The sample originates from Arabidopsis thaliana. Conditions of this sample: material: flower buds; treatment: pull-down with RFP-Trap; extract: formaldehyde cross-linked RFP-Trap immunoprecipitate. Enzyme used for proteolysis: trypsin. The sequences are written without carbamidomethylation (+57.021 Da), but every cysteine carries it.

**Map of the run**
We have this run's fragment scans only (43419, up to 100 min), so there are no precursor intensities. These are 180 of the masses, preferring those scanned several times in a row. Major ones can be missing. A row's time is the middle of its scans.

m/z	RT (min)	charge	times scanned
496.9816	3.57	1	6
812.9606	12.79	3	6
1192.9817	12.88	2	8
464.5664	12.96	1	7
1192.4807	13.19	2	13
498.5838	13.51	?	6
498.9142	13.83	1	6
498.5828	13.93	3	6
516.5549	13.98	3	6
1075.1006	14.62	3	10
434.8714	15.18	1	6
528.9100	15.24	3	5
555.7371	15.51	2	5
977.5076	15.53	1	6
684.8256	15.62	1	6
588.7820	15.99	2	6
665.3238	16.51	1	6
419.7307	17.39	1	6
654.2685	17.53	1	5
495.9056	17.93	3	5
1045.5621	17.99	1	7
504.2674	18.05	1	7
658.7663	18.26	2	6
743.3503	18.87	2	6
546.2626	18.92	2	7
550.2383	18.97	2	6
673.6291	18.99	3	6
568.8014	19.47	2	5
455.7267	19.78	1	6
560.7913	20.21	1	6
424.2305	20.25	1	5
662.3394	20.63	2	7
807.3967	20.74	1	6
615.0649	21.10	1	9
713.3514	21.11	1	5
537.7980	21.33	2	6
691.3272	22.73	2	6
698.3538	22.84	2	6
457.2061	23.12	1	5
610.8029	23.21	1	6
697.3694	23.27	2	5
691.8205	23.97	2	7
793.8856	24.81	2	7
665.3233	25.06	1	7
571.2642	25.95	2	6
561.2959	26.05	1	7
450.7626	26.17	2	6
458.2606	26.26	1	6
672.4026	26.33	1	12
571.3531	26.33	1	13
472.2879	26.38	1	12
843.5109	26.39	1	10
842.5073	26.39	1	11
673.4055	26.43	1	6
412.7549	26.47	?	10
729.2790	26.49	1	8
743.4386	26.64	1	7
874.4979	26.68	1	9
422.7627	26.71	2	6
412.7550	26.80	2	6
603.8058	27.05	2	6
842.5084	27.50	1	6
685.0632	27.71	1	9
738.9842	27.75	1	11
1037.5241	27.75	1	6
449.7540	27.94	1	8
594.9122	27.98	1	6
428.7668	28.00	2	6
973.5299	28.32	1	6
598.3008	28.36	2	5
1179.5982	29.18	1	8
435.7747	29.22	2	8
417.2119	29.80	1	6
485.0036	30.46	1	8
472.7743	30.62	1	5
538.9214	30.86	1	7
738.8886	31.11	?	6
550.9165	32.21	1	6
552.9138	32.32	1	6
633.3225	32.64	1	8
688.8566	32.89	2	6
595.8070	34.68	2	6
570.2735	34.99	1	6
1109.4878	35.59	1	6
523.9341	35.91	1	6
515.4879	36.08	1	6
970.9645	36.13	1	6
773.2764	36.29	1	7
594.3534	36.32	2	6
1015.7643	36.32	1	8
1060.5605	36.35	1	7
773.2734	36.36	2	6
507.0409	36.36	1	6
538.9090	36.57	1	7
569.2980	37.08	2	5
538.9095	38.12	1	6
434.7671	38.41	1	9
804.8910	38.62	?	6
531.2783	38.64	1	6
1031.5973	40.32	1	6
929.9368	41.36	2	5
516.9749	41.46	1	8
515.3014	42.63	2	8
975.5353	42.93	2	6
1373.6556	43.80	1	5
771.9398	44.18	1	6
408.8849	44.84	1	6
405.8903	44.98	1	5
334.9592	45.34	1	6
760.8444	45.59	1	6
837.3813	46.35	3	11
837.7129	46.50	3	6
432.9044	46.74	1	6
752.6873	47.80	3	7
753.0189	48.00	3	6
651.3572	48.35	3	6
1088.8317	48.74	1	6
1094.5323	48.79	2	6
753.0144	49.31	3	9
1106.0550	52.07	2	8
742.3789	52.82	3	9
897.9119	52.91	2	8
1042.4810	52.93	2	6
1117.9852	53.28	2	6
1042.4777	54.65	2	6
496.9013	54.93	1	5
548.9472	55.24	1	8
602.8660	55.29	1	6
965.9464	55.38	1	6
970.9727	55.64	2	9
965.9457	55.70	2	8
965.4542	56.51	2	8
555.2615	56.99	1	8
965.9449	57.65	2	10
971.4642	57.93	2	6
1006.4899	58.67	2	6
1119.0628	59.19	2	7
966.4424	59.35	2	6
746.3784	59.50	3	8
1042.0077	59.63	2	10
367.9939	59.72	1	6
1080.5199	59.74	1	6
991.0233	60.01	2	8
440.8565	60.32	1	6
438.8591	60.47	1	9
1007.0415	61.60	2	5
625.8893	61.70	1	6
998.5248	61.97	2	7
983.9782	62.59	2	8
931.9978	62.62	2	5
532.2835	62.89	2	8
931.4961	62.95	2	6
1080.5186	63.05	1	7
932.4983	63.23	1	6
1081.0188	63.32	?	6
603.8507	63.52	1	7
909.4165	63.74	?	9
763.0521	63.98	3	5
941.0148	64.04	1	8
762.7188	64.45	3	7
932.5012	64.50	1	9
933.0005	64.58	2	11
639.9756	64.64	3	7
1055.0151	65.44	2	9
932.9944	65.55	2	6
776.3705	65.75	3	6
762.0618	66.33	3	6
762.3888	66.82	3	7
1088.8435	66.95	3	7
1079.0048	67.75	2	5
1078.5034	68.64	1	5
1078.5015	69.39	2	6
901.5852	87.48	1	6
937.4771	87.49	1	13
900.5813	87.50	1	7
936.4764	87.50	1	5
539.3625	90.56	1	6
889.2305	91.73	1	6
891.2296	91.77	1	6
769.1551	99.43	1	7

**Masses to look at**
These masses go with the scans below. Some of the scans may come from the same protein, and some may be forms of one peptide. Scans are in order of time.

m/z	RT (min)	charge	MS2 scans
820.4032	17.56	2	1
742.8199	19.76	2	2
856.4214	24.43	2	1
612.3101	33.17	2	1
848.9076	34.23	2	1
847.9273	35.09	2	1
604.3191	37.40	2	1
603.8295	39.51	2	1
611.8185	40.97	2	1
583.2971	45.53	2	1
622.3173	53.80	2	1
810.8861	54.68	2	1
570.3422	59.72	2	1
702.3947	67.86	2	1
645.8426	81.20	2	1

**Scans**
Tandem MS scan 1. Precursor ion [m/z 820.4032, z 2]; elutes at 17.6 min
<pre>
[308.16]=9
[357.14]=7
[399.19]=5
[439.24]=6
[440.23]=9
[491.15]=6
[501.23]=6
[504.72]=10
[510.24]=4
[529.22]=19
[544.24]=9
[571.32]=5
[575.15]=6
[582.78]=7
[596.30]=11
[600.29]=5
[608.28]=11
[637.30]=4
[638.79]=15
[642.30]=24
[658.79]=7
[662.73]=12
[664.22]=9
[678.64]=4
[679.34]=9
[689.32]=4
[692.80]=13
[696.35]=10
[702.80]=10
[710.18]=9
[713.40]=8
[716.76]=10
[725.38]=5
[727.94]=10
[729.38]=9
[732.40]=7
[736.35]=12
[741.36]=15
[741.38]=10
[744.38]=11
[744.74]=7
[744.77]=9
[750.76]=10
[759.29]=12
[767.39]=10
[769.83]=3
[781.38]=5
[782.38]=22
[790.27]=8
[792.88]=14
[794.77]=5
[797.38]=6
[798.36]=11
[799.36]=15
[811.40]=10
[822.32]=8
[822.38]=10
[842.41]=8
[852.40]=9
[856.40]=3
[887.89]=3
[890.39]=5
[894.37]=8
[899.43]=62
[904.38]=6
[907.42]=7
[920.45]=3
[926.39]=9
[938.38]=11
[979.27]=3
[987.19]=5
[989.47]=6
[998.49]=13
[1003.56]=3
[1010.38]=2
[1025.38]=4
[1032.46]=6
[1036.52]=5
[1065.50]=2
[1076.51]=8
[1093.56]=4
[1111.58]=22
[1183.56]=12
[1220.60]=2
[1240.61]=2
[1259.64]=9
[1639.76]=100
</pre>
Labelled peaks:
842.41  y7
899.43  y8 +G
998.49  y9 +V
1111.58  y10 +I
1240.61  y11 +E
529.22  b6
642.30  b7 +I
741.38  b8 +V
1183.56  b12
439.24  y4-H2O
1093.56  y10-H2O
501.23  a6
811.40  prec-H2O²⁺
Sequence: VGGGEEIVGEQQPQGR
Conf.: 90%
Source protein: U1 small nuclear ribonucleoprotein 70 kDa (RNU1, Q42404)

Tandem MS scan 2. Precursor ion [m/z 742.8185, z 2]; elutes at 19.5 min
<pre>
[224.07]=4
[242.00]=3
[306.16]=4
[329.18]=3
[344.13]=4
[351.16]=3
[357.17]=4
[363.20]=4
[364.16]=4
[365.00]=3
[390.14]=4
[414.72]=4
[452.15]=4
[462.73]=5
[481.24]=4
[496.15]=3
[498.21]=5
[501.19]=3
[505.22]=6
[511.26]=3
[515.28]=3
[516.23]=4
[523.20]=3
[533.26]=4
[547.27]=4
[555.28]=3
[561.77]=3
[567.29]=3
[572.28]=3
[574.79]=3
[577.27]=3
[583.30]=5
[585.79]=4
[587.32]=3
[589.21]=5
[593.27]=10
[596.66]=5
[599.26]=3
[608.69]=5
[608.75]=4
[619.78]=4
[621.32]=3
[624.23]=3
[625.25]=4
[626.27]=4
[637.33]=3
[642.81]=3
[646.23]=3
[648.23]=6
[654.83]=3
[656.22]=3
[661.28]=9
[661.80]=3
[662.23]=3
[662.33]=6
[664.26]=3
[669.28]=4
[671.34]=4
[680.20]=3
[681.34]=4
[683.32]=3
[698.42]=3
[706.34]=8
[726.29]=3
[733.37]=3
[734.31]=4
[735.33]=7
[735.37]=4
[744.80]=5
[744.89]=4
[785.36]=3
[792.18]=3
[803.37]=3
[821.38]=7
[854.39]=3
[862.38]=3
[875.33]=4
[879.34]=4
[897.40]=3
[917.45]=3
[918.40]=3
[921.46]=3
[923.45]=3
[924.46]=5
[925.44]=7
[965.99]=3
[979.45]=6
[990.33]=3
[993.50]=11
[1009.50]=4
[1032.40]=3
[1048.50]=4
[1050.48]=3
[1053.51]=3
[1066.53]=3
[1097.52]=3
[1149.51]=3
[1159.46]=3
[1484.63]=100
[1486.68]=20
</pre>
Labelled peaks:
364.16  y3 +CGK
593.27  y6 +GTA
706.34  y7 +L
821.38  y8 +D
1149.51  y11 +N(+0.98)NV
661.28  y13²⁺ +N(+0.98)G
664.26  b6
803.37  y8-H2O
646.23  b6-H2O
875.33  b8-NH3
734.31  prec-NH3²⁺
1484.63  prec
Sequence: YN(+0.98)GN(+0.98)NVDLGTACGK
Conf.: 45%
Close rivals: YN(+0.98)GNN(+0.98)VDLGTACGK 25%
The doubt is over which residue is modified.
Source protein: Large ribosomal subunit protein eL30y (RPL30B, Q8VZ19) (or a close relative), if the peptide is right

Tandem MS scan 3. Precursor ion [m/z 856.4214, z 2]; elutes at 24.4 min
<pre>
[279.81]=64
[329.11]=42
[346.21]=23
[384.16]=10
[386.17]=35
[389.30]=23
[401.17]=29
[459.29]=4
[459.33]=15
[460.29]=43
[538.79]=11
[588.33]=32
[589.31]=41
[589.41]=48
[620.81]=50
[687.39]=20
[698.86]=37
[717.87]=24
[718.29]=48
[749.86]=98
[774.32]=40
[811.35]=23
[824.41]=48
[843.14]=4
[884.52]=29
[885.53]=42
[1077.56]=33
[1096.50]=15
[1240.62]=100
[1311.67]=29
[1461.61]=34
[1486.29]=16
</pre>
Labelled peaks:
346.21  y3 +QAK
459.29  y4 +L
588.33  y5 +E
687.39  y6 +V
1077.56  y9 +M(+15.99)N(+0.98)K
1240.62  y10 +Y
620.81  y10²⁺
1311.67  y11 +A
401.17  b4
824.41  prec-CH4SO²⁺
Sequence: DVDAAYM(+15.99)N(+0.98)KVELQAK
Conf.: 50%
Source protein: Keratin, type II cytoskeletal 6B (KRT6B, P04259, Homo sapiens) (or a close relative), a common contaminant, if the peptide is right

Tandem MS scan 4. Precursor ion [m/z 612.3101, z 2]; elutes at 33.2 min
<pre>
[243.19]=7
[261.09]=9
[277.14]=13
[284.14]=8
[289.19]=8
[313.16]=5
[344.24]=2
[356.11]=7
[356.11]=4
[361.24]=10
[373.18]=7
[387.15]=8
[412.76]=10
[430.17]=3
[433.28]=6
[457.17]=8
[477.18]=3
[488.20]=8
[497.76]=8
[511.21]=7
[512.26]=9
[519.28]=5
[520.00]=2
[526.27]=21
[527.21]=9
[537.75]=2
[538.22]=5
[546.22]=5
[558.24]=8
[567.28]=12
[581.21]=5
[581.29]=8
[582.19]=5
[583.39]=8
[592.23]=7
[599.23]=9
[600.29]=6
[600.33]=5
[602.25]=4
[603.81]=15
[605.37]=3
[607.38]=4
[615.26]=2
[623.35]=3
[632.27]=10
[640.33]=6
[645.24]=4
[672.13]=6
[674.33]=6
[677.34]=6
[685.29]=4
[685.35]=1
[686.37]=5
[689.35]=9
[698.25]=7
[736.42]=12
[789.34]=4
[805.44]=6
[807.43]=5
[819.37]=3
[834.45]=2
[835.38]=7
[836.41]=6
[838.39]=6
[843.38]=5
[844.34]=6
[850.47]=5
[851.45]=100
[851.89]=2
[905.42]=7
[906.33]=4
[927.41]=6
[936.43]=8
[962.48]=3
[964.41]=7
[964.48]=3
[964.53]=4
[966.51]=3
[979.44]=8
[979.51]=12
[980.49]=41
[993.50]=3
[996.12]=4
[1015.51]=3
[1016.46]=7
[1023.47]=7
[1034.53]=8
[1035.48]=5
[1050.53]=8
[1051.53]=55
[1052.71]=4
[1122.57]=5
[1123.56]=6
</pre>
Labelled peaks:
361.24  y3 +TLK
607.38  y5 +FV
736.42  y6 +E
851.45  y7 +N(+0.98)
980.49  y8 +E
1051.53  y9 +A
526.27  y9²⁺
1122.57  y10 +A
373.18  b4
488.20  b5 +N(+0.98)
962.48  y8-H2O
599.23  b6-H2O
387.15  int. AAEN(+0.98)
Sequence: TAAEN(+0.98)EFVTLK
Conf.: 99%
Source protein: Keratin, type II cytoskeletal 6B (KRT6B, P04259, Homo sapiens) (or a close relative), a common contaminant

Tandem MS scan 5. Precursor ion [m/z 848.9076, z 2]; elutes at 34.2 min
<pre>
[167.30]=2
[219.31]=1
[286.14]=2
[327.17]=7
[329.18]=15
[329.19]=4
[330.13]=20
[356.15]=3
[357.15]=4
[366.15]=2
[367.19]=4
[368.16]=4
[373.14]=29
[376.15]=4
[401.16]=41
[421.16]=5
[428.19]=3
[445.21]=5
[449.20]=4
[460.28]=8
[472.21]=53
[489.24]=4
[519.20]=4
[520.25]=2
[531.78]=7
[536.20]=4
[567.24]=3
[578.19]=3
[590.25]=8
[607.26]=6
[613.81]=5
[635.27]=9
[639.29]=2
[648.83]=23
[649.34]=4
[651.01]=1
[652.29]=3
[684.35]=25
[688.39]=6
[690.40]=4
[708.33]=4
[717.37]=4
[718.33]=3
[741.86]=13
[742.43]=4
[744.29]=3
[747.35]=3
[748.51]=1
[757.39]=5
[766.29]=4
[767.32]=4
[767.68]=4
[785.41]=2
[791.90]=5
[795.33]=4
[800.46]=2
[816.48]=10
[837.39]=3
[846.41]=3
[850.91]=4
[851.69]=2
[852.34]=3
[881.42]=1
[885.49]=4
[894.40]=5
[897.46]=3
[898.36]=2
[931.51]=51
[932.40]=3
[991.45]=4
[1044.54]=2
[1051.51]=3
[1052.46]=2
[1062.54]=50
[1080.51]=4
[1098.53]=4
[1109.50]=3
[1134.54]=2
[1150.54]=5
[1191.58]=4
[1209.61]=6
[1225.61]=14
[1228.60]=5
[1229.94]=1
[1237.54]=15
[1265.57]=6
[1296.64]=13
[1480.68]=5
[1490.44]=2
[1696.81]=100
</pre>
Labelled peaks:
460.28  y4
688.39  y6 +VE
816.48  y7 +K
931.51  y8 +N(+0.98)
1062.54  y9 +M
531.78  y9²⁺
1225.61  y10 +Y
1296.64  y11 +A
648.83  y11²⁺
684.35  y12²⁺ +A
741.86  y13²⁺ +D
330.13  b3 +DVD
401.16  b4 +A
472.21  b5 +A
635.27  b6 +Y
766.29  b7 +M
1237.54  b11
329.18  y3-H2O
1044.54  y9-H2O
1696.81  prec
286.14  int. VDA
Sequence: DVDAAYMN(+0.98)KVELQ(+0.98)AK
Conf.: 99%
Source protein: Keratin, type II cytoskeletal 6B (KRT6B, P04259, Homo sapiens) (or a close relative), a common contaminant

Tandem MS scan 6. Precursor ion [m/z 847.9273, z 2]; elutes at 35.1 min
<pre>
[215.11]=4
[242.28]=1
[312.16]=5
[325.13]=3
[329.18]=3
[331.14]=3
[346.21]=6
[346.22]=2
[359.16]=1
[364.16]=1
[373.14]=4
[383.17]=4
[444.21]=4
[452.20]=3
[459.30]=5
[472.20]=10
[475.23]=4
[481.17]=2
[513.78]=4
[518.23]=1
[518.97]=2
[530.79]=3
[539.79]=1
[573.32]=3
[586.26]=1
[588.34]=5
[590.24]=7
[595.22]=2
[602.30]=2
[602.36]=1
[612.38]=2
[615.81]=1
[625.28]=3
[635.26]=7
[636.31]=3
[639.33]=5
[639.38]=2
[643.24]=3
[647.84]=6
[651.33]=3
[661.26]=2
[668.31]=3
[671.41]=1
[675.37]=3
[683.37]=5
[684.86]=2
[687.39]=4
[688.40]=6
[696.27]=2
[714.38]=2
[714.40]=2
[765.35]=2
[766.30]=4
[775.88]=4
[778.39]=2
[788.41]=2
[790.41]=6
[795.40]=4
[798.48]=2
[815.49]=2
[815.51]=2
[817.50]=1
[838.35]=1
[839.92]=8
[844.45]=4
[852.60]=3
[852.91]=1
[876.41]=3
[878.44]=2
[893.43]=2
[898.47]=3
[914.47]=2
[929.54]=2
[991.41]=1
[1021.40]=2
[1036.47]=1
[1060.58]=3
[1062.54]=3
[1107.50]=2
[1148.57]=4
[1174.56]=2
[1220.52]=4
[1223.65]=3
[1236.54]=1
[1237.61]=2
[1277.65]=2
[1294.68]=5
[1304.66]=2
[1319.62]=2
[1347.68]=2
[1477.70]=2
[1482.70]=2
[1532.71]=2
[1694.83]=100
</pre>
Against scan 5, this peptide measures about 1.96 Da lighter. Recurring here: scan 5's b5, b6 and b7. Moved by the same mass, divided by the ion's charge: scan 5's y8 to 929.54, y9 to 1060.58, y9²⁺ to 530.79, y10 to 1223.65, y11 to 1294.68.
Labelled peaks:
346.21  y3 +QAK
459.30  y4 +L
588.34  y5 +E
687.39  y6 +V
815.49  y7 +K
929.54  y8 +N
1060.58  y9 +M
530.79  y9²⁺
1223.65  y10 +Y
1294.68  y11 +A
647.84  y11²⁺
683.37  y12²⁺ +A
790.41  y14²⁺ +VD
472.20  b5
635.26  b6 +Y
766.30  b7 +M
1107.50  b10 +NKV
1236.54  b11 +E
1477.70  b13 +LQ
329.18  y3-NH3
798.48  y7-NH3
1277.65  y11-NH3
639.33  y11-NH3²⁺
1347.68  y12-H2O
991.41  b9-NH3
1694.83  prec
Sequence: DVDAAYMNKVELQAK
Conf.: 99%
Source protein: Keratin, type II cytoskeletal 6B (KRT6B, P04259, Homo sapiens) (or a close relative), a common contaminant

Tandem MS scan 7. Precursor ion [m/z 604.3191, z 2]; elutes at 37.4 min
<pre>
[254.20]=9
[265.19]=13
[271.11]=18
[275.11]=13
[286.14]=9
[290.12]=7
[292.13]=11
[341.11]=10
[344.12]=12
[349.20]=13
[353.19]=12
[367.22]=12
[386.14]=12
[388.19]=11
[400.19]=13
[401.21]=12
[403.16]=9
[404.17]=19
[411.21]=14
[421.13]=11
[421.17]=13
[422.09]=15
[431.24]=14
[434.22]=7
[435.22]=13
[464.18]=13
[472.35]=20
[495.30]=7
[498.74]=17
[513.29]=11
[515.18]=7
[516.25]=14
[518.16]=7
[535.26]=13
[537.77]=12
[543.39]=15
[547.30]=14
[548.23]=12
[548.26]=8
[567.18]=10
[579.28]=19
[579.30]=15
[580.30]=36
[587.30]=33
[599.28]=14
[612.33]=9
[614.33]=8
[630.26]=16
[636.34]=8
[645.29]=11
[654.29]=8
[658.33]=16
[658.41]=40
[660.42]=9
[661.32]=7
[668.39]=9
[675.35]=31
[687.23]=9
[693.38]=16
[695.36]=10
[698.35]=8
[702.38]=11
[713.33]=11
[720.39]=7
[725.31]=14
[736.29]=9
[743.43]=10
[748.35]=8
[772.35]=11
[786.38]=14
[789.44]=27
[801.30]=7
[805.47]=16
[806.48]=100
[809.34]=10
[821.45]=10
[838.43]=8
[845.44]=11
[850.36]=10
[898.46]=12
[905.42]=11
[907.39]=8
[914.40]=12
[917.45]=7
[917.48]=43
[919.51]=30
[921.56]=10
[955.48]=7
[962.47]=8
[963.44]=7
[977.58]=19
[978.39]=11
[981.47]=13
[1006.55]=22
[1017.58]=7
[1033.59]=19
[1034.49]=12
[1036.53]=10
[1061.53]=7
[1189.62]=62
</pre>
Labelled peaks:
472.35  y4
543.39  y5 +A
658.41  y6 +N(+0.98)
805.47  y7 +F
919.51  y8 +N
1006.55  y9 +S
403.16  b4
736.29  b7 +FN(+0.98)A
1061.53  b10 +VIL
271.11  b3-H2O
386.14  b4-NH3
Sequence: SNSNFN(+0.98)AVILK
Conf.: 90%
Source protein: Large ribosomal subunit protein eL18x (RPL18C, Q940B0)

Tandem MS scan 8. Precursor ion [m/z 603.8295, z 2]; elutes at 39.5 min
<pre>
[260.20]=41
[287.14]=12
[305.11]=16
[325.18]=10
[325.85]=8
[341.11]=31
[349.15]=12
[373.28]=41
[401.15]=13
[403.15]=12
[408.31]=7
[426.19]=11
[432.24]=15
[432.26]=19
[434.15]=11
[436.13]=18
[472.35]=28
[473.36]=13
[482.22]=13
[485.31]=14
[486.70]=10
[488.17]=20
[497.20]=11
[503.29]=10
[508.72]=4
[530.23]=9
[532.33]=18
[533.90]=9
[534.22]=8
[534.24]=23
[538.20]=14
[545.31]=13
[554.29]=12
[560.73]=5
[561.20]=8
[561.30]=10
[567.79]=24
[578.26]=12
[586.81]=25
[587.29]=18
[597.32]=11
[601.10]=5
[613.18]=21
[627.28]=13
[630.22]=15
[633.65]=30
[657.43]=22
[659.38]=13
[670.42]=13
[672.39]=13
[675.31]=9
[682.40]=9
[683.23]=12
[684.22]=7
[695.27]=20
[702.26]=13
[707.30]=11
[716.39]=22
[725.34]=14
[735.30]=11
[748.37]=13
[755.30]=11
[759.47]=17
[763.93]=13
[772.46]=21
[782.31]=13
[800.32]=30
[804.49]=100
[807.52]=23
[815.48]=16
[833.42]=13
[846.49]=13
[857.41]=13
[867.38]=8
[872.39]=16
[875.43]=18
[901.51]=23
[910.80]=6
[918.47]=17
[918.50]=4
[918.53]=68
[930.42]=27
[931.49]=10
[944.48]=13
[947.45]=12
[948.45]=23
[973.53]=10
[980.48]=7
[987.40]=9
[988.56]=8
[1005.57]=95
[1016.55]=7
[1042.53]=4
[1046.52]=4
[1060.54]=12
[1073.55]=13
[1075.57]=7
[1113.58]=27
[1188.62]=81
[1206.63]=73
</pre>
Against scan 7, this peptide measures about 0.98 Da lighter. The peaks in common include that scan's b4 and y4. Shifted by that mass: that scan's b7 to 735.30, b10 to 1060.54, y6 to 657.43, y7 to 804.49, y8 to 918.53.
Labelled peaks:
373.28  y3 +ILK
472.35  y4 +V
657.43  y6 +NA
804.49  y7 +F
918.53  y8 +N
1005.57  y9 +S
503.29  y9²⁺
403.15  b4
735.30  b7 +FNA
947.45  b9 +VI
1060.54  b10 +L
901.51  y8-NH3
930.42  b9-NH3
1042.53  b10-H2O
1206.63  prec
349.15  int. SNF
Sequence: SNSNFNAVILK
Conf.: 99%
Source protein: Large ribosomal subunit protein eL18x (RPL18C, Q940B0)

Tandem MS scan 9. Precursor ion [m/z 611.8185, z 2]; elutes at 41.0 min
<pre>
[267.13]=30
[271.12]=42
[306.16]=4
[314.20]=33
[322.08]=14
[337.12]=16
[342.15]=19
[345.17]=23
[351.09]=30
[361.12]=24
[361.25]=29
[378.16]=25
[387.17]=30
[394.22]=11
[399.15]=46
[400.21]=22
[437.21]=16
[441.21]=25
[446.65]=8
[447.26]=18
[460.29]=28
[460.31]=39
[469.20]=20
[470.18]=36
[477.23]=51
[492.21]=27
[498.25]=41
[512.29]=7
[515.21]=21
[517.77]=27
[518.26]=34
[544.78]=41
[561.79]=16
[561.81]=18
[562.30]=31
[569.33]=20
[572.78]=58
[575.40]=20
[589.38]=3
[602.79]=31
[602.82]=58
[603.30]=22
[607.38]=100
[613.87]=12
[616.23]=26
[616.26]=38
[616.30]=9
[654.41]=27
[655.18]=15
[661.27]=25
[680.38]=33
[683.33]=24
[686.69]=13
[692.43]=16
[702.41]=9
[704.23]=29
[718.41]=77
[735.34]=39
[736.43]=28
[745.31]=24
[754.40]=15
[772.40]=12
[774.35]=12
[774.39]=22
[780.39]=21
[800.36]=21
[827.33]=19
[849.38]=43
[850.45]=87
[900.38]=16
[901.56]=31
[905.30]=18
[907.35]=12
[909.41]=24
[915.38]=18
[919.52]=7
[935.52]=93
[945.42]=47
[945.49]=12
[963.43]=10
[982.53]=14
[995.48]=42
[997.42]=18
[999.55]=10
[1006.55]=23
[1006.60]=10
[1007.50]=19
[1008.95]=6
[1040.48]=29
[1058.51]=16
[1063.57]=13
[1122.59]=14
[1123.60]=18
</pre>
Compared with scan 4, this peptide measures about 0.98 Da lighter. Recurring here: that scan's y3, y5 and y6. Moved by the same mass: scan 4's y7 to 850.45.
Labelled peaks:
361.25  y3 +TLK
460.31  y4 +V
607.38  y5 +F
736.43  y6 +E
850.45  y7 +N
616.26  b6
963.43  b9 +FVT
589.38  y5-H2O
718.41  y6-H2O
469.20  b5-H2O
470.18  b5-NH3
745.31  b7-H2O
945.42  b9-H2O
1058.51  b10-H2O
602.82  prec-H2O²⁺
603.30  prec-NH3²⁺
477.23  int. EFVT
Sequence: TAAENEFVTLK
Conf.: 99%
Source protein: Keratin, type II cytoskeletal 6B (KRT6B, P04259, Homo sapiens) (or a close relative), a common contaminant

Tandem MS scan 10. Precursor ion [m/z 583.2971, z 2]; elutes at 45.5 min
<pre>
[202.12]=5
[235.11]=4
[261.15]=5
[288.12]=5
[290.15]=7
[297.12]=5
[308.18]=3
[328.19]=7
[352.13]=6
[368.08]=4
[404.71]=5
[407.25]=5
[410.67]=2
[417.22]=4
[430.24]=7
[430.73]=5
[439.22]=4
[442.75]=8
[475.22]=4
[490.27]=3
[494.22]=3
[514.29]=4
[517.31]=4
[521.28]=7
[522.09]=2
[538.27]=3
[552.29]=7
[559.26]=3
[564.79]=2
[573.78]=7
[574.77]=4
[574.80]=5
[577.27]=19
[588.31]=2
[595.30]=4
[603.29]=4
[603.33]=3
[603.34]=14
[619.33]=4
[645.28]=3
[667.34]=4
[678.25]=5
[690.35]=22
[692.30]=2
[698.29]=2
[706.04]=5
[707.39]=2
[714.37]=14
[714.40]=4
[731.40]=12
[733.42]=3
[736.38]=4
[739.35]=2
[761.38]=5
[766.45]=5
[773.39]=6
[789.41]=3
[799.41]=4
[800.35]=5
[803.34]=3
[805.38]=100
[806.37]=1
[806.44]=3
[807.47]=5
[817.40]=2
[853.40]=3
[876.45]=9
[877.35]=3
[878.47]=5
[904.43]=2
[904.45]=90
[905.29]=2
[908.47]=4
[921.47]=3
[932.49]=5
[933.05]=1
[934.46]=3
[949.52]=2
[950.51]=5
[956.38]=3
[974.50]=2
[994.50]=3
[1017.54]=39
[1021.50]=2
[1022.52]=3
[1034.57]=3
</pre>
Labelled peaks:
290.15  y2 +DR
490.27  y4 +LS
603.34  y5 +L
731.40  y6 +Q
878.47  y7 +F
949.52  y8 +A
288.12  b3 +SEA
789.41  b7
876.45  b8 +S
714.37  y6-NH3
932.49  y8-NH3
Sequence: SEAFQLLSDR
Conf.: 90%
Source protein: Uncharacterized protein (At5g48335, A0A654G9M9)

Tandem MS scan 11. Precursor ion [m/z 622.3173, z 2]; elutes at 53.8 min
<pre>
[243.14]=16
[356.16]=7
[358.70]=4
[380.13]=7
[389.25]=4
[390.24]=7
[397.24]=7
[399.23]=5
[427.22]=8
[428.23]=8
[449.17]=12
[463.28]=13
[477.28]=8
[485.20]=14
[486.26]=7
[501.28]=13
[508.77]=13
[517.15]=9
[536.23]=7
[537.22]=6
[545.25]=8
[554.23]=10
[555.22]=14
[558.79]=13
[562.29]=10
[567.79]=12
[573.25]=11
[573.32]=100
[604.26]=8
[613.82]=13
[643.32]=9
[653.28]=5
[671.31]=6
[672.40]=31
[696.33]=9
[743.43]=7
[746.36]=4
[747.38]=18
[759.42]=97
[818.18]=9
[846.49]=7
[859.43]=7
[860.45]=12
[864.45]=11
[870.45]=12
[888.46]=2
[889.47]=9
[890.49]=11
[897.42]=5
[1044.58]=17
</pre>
Labelled peaks:
573.32  y5
672.40  y6 +V
759.42  y7 +S
888.46  y8 +E
501.28  y9²⁺ +L
356.16  b3 +(-17.03)-QML
485.20  b4 +E
671.31  b6 +SV
870.45  y8-H2O
554.23  b5-H2O
555.22  b5-NH3
397.24  int. VPSI
427.22  int. PSIE
Sequence: (-17.03)-QMLESVPSIEK
Conf.: 99%
Source protein: At3g27180 (At3g27180, B3DNP3)

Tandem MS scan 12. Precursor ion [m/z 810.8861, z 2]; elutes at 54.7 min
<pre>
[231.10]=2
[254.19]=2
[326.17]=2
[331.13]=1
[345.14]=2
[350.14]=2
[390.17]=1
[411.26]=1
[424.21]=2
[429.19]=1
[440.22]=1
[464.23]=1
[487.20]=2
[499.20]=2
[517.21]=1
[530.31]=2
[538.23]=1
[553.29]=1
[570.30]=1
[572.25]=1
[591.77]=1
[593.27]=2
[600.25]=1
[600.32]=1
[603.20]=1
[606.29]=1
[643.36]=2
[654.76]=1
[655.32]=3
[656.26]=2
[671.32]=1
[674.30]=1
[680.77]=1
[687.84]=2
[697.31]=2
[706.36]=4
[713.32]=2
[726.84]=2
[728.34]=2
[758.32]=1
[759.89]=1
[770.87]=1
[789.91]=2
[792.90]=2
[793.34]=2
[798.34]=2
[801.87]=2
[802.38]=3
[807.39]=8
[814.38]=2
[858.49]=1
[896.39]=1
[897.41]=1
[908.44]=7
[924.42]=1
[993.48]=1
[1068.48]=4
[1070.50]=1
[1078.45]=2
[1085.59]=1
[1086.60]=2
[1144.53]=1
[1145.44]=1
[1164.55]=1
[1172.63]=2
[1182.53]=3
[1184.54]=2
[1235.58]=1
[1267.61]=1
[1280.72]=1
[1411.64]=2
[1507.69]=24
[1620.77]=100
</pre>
Labelled peaks:
464.23  y4
593.27  y5 +E
706.36  y6 +I
807.39  y7 +T
908.44  y8 +T
1068.48  y9 +C
1182.53  y10 +N
591.77  y10²⁺
1507.69  y13 +PDL
326.17  b3 +LPD
553.29  b5 +LN
713.32  b6 +C
814.38  b7 +T
697.31  y12-NH3²⁺
897.41  b8-H2O
802.38  prec-NH3²⁺
1620.77  prec
Sequence: LPDLNCTTIESAMR
Conf.: 99%
Source protein: Large ribosomal subunit protein uL11c (RPL11, Q9MAP3)

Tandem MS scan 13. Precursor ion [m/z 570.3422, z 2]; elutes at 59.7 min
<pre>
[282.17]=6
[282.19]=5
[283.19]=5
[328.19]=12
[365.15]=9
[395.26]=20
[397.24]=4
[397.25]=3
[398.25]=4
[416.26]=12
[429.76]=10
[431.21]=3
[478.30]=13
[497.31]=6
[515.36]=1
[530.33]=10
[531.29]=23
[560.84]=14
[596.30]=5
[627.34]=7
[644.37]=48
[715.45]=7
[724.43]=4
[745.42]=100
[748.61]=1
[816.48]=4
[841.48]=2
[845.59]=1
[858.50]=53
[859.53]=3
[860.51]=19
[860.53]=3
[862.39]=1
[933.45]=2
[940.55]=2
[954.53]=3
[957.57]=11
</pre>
Labelled peaks:
416.26  y3 +QLR
531.29  y4 +D
644.37  y5 +I
745.42  y6 +T
858.50  y7 +I
429.76  y7²⁺
957.57  y8 +V
282.19  b3 +(+26.02)-VGV
395.26  b4 +I
724.43  b7 +TID
398.25  y3-H2O
627.34  y5-NH3
841.48  y7-NH3
940.55  y8-NH3
478.30  b5-H2O
Sequence: (+26.02)-VGVITIDQLR
Conf.: 85%
Source protein: Large ribosomal subunit protein uL11c (RPL11, Q9MAP3)

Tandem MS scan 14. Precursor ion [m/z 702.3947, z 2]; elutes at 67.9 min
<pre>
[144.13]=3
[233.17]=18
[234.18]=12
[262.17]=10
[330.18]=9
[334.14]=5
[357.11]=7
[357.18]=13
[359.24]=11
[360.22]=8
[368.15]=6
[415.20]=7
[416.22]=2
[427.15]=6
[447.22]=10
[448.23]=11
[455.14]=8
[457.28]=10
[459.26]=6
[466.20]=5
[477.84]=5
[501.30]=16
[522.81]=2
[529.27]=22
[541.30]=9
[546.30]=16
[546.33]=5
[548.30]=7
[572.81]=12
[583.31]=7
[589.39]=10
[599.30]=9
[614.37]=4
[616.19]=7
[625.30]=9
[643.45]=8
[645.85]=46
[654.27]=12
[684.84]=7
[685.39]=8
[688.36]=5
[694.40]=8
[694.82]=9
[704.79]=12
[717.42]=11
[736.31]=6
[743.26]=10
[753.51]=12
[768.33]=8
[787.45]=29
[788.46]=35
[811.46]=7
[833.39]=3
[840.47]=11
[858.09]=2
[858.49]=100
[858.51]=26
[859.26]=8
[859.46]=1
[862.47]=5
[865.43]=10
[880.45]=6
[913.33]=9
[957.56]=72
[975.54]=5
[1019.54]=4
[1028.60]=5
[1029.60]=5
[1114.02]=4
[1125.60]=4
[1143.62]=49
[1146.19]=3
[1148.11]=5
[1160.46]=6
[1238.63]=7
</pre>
Labelled peaks:
787.45  y7
858.49  y8 +A
957.56  y9 +V
1028.60  y10 +A
1143.62  y11 +N(+0.98)
645.85  y12²⁺ +F
447.22  b4
546.30  b5 +V
688.36  b7 +AA
840.47  y8-H2O
1125.60  y11-H2O
529.27  b5-NH3
233.17  a2
334.14  int. FN(+0.98)A
Sequence: LFN(+0.98)AVAAEDLIVK
Conf.: 99%
Source protein: Thiamine thiazole synthase, chloroplastic (THI1, Q38814)

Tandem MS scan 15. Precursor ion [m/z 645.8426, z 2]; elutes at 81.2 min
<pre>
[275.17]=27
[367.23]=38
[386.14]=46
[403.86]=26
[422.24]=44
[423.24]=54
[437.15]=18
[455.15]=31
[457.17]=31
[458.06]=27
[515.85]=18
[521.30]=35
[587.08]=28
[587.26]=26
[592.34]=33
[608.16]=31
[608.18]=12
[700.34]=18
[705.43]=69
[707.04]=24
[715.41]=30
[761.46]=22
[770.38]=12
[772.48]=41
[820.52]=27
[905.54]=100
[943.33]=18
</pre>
Labelled peaks: none made
Sequence: unknown

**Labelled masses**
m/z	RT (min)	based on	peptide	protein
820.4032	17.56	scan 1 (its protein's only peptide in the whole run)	VGGGEEIVGEQQPQGR	RNU1 (rests on one peptide)
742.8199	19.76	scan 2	YN(+0.98)GN(+0.98)NVDLGTACGK (only a guess)	RPL30B (or a close relative), if the peptide is right
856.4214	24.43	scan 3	DVDAAYM(+15.99)N(+0.98)KVELQAK (uncertain)	KRT6B of Homo sapiens (or a close relative), a contaminant, if the peptide is right
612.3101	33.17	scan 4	TAAEN(+0.98)EFVTLK	KRT6B of Homo sapiens (or a close relative), a contaminant
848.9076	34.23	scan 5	DVDAAYMN(+0.98)KVELQ(+0.98)AK	KRT6B of Homo sapiens (or a close relative), a contaminant
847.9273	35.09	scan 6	DVDAAYMNKVELQAK	KRT6B of Homo sapiens (or a close relative), a contaminant
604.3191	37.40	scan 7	SNSNFN(+0.98)AVILK	RPL18C
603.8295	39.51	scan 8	SNSNFNAVILK	RPL18C
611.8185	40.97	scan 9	TAAENEFVTLK	KRT6B of Homo sapiens (or a close relative), a contaminant
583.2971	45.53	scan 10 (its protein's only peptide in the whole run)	SEAFQLLSDR	Uncharacterized protein (A0A654G9M9) (rests on one peptide)
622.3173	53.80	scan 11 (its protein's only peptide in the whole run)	(-17.03)-QMLESVPSIEK	At3g27180 (B3DNP3) (rests on one peptide)
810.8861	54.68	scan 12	LPDLNCTTIESAMR	RPL11
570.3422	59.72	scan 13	(+26.02)-VGVITIDQLR	RPL11
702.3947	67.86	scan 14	LFN(+0.98)AVAAEDLIVK	THI1
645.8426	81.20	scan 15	unassigned	-

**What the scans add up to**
- Scans 4, 5, 6 and 9: 2 peptides of Keratin, type II cytoskeletal 6B (KRT6B, P04259, Homo sapiens), a common contaminant. These scans cover residues 261-271 and 273-287 of its 564 residues. Scan 3 may belong here too.
- Scans 12 and 13: 2 peptides of Large ribosomal subunit protein uL11c (RPL11, Q9MAP3). These scans cover residues 166-175 and 182-195 of its 222 residues.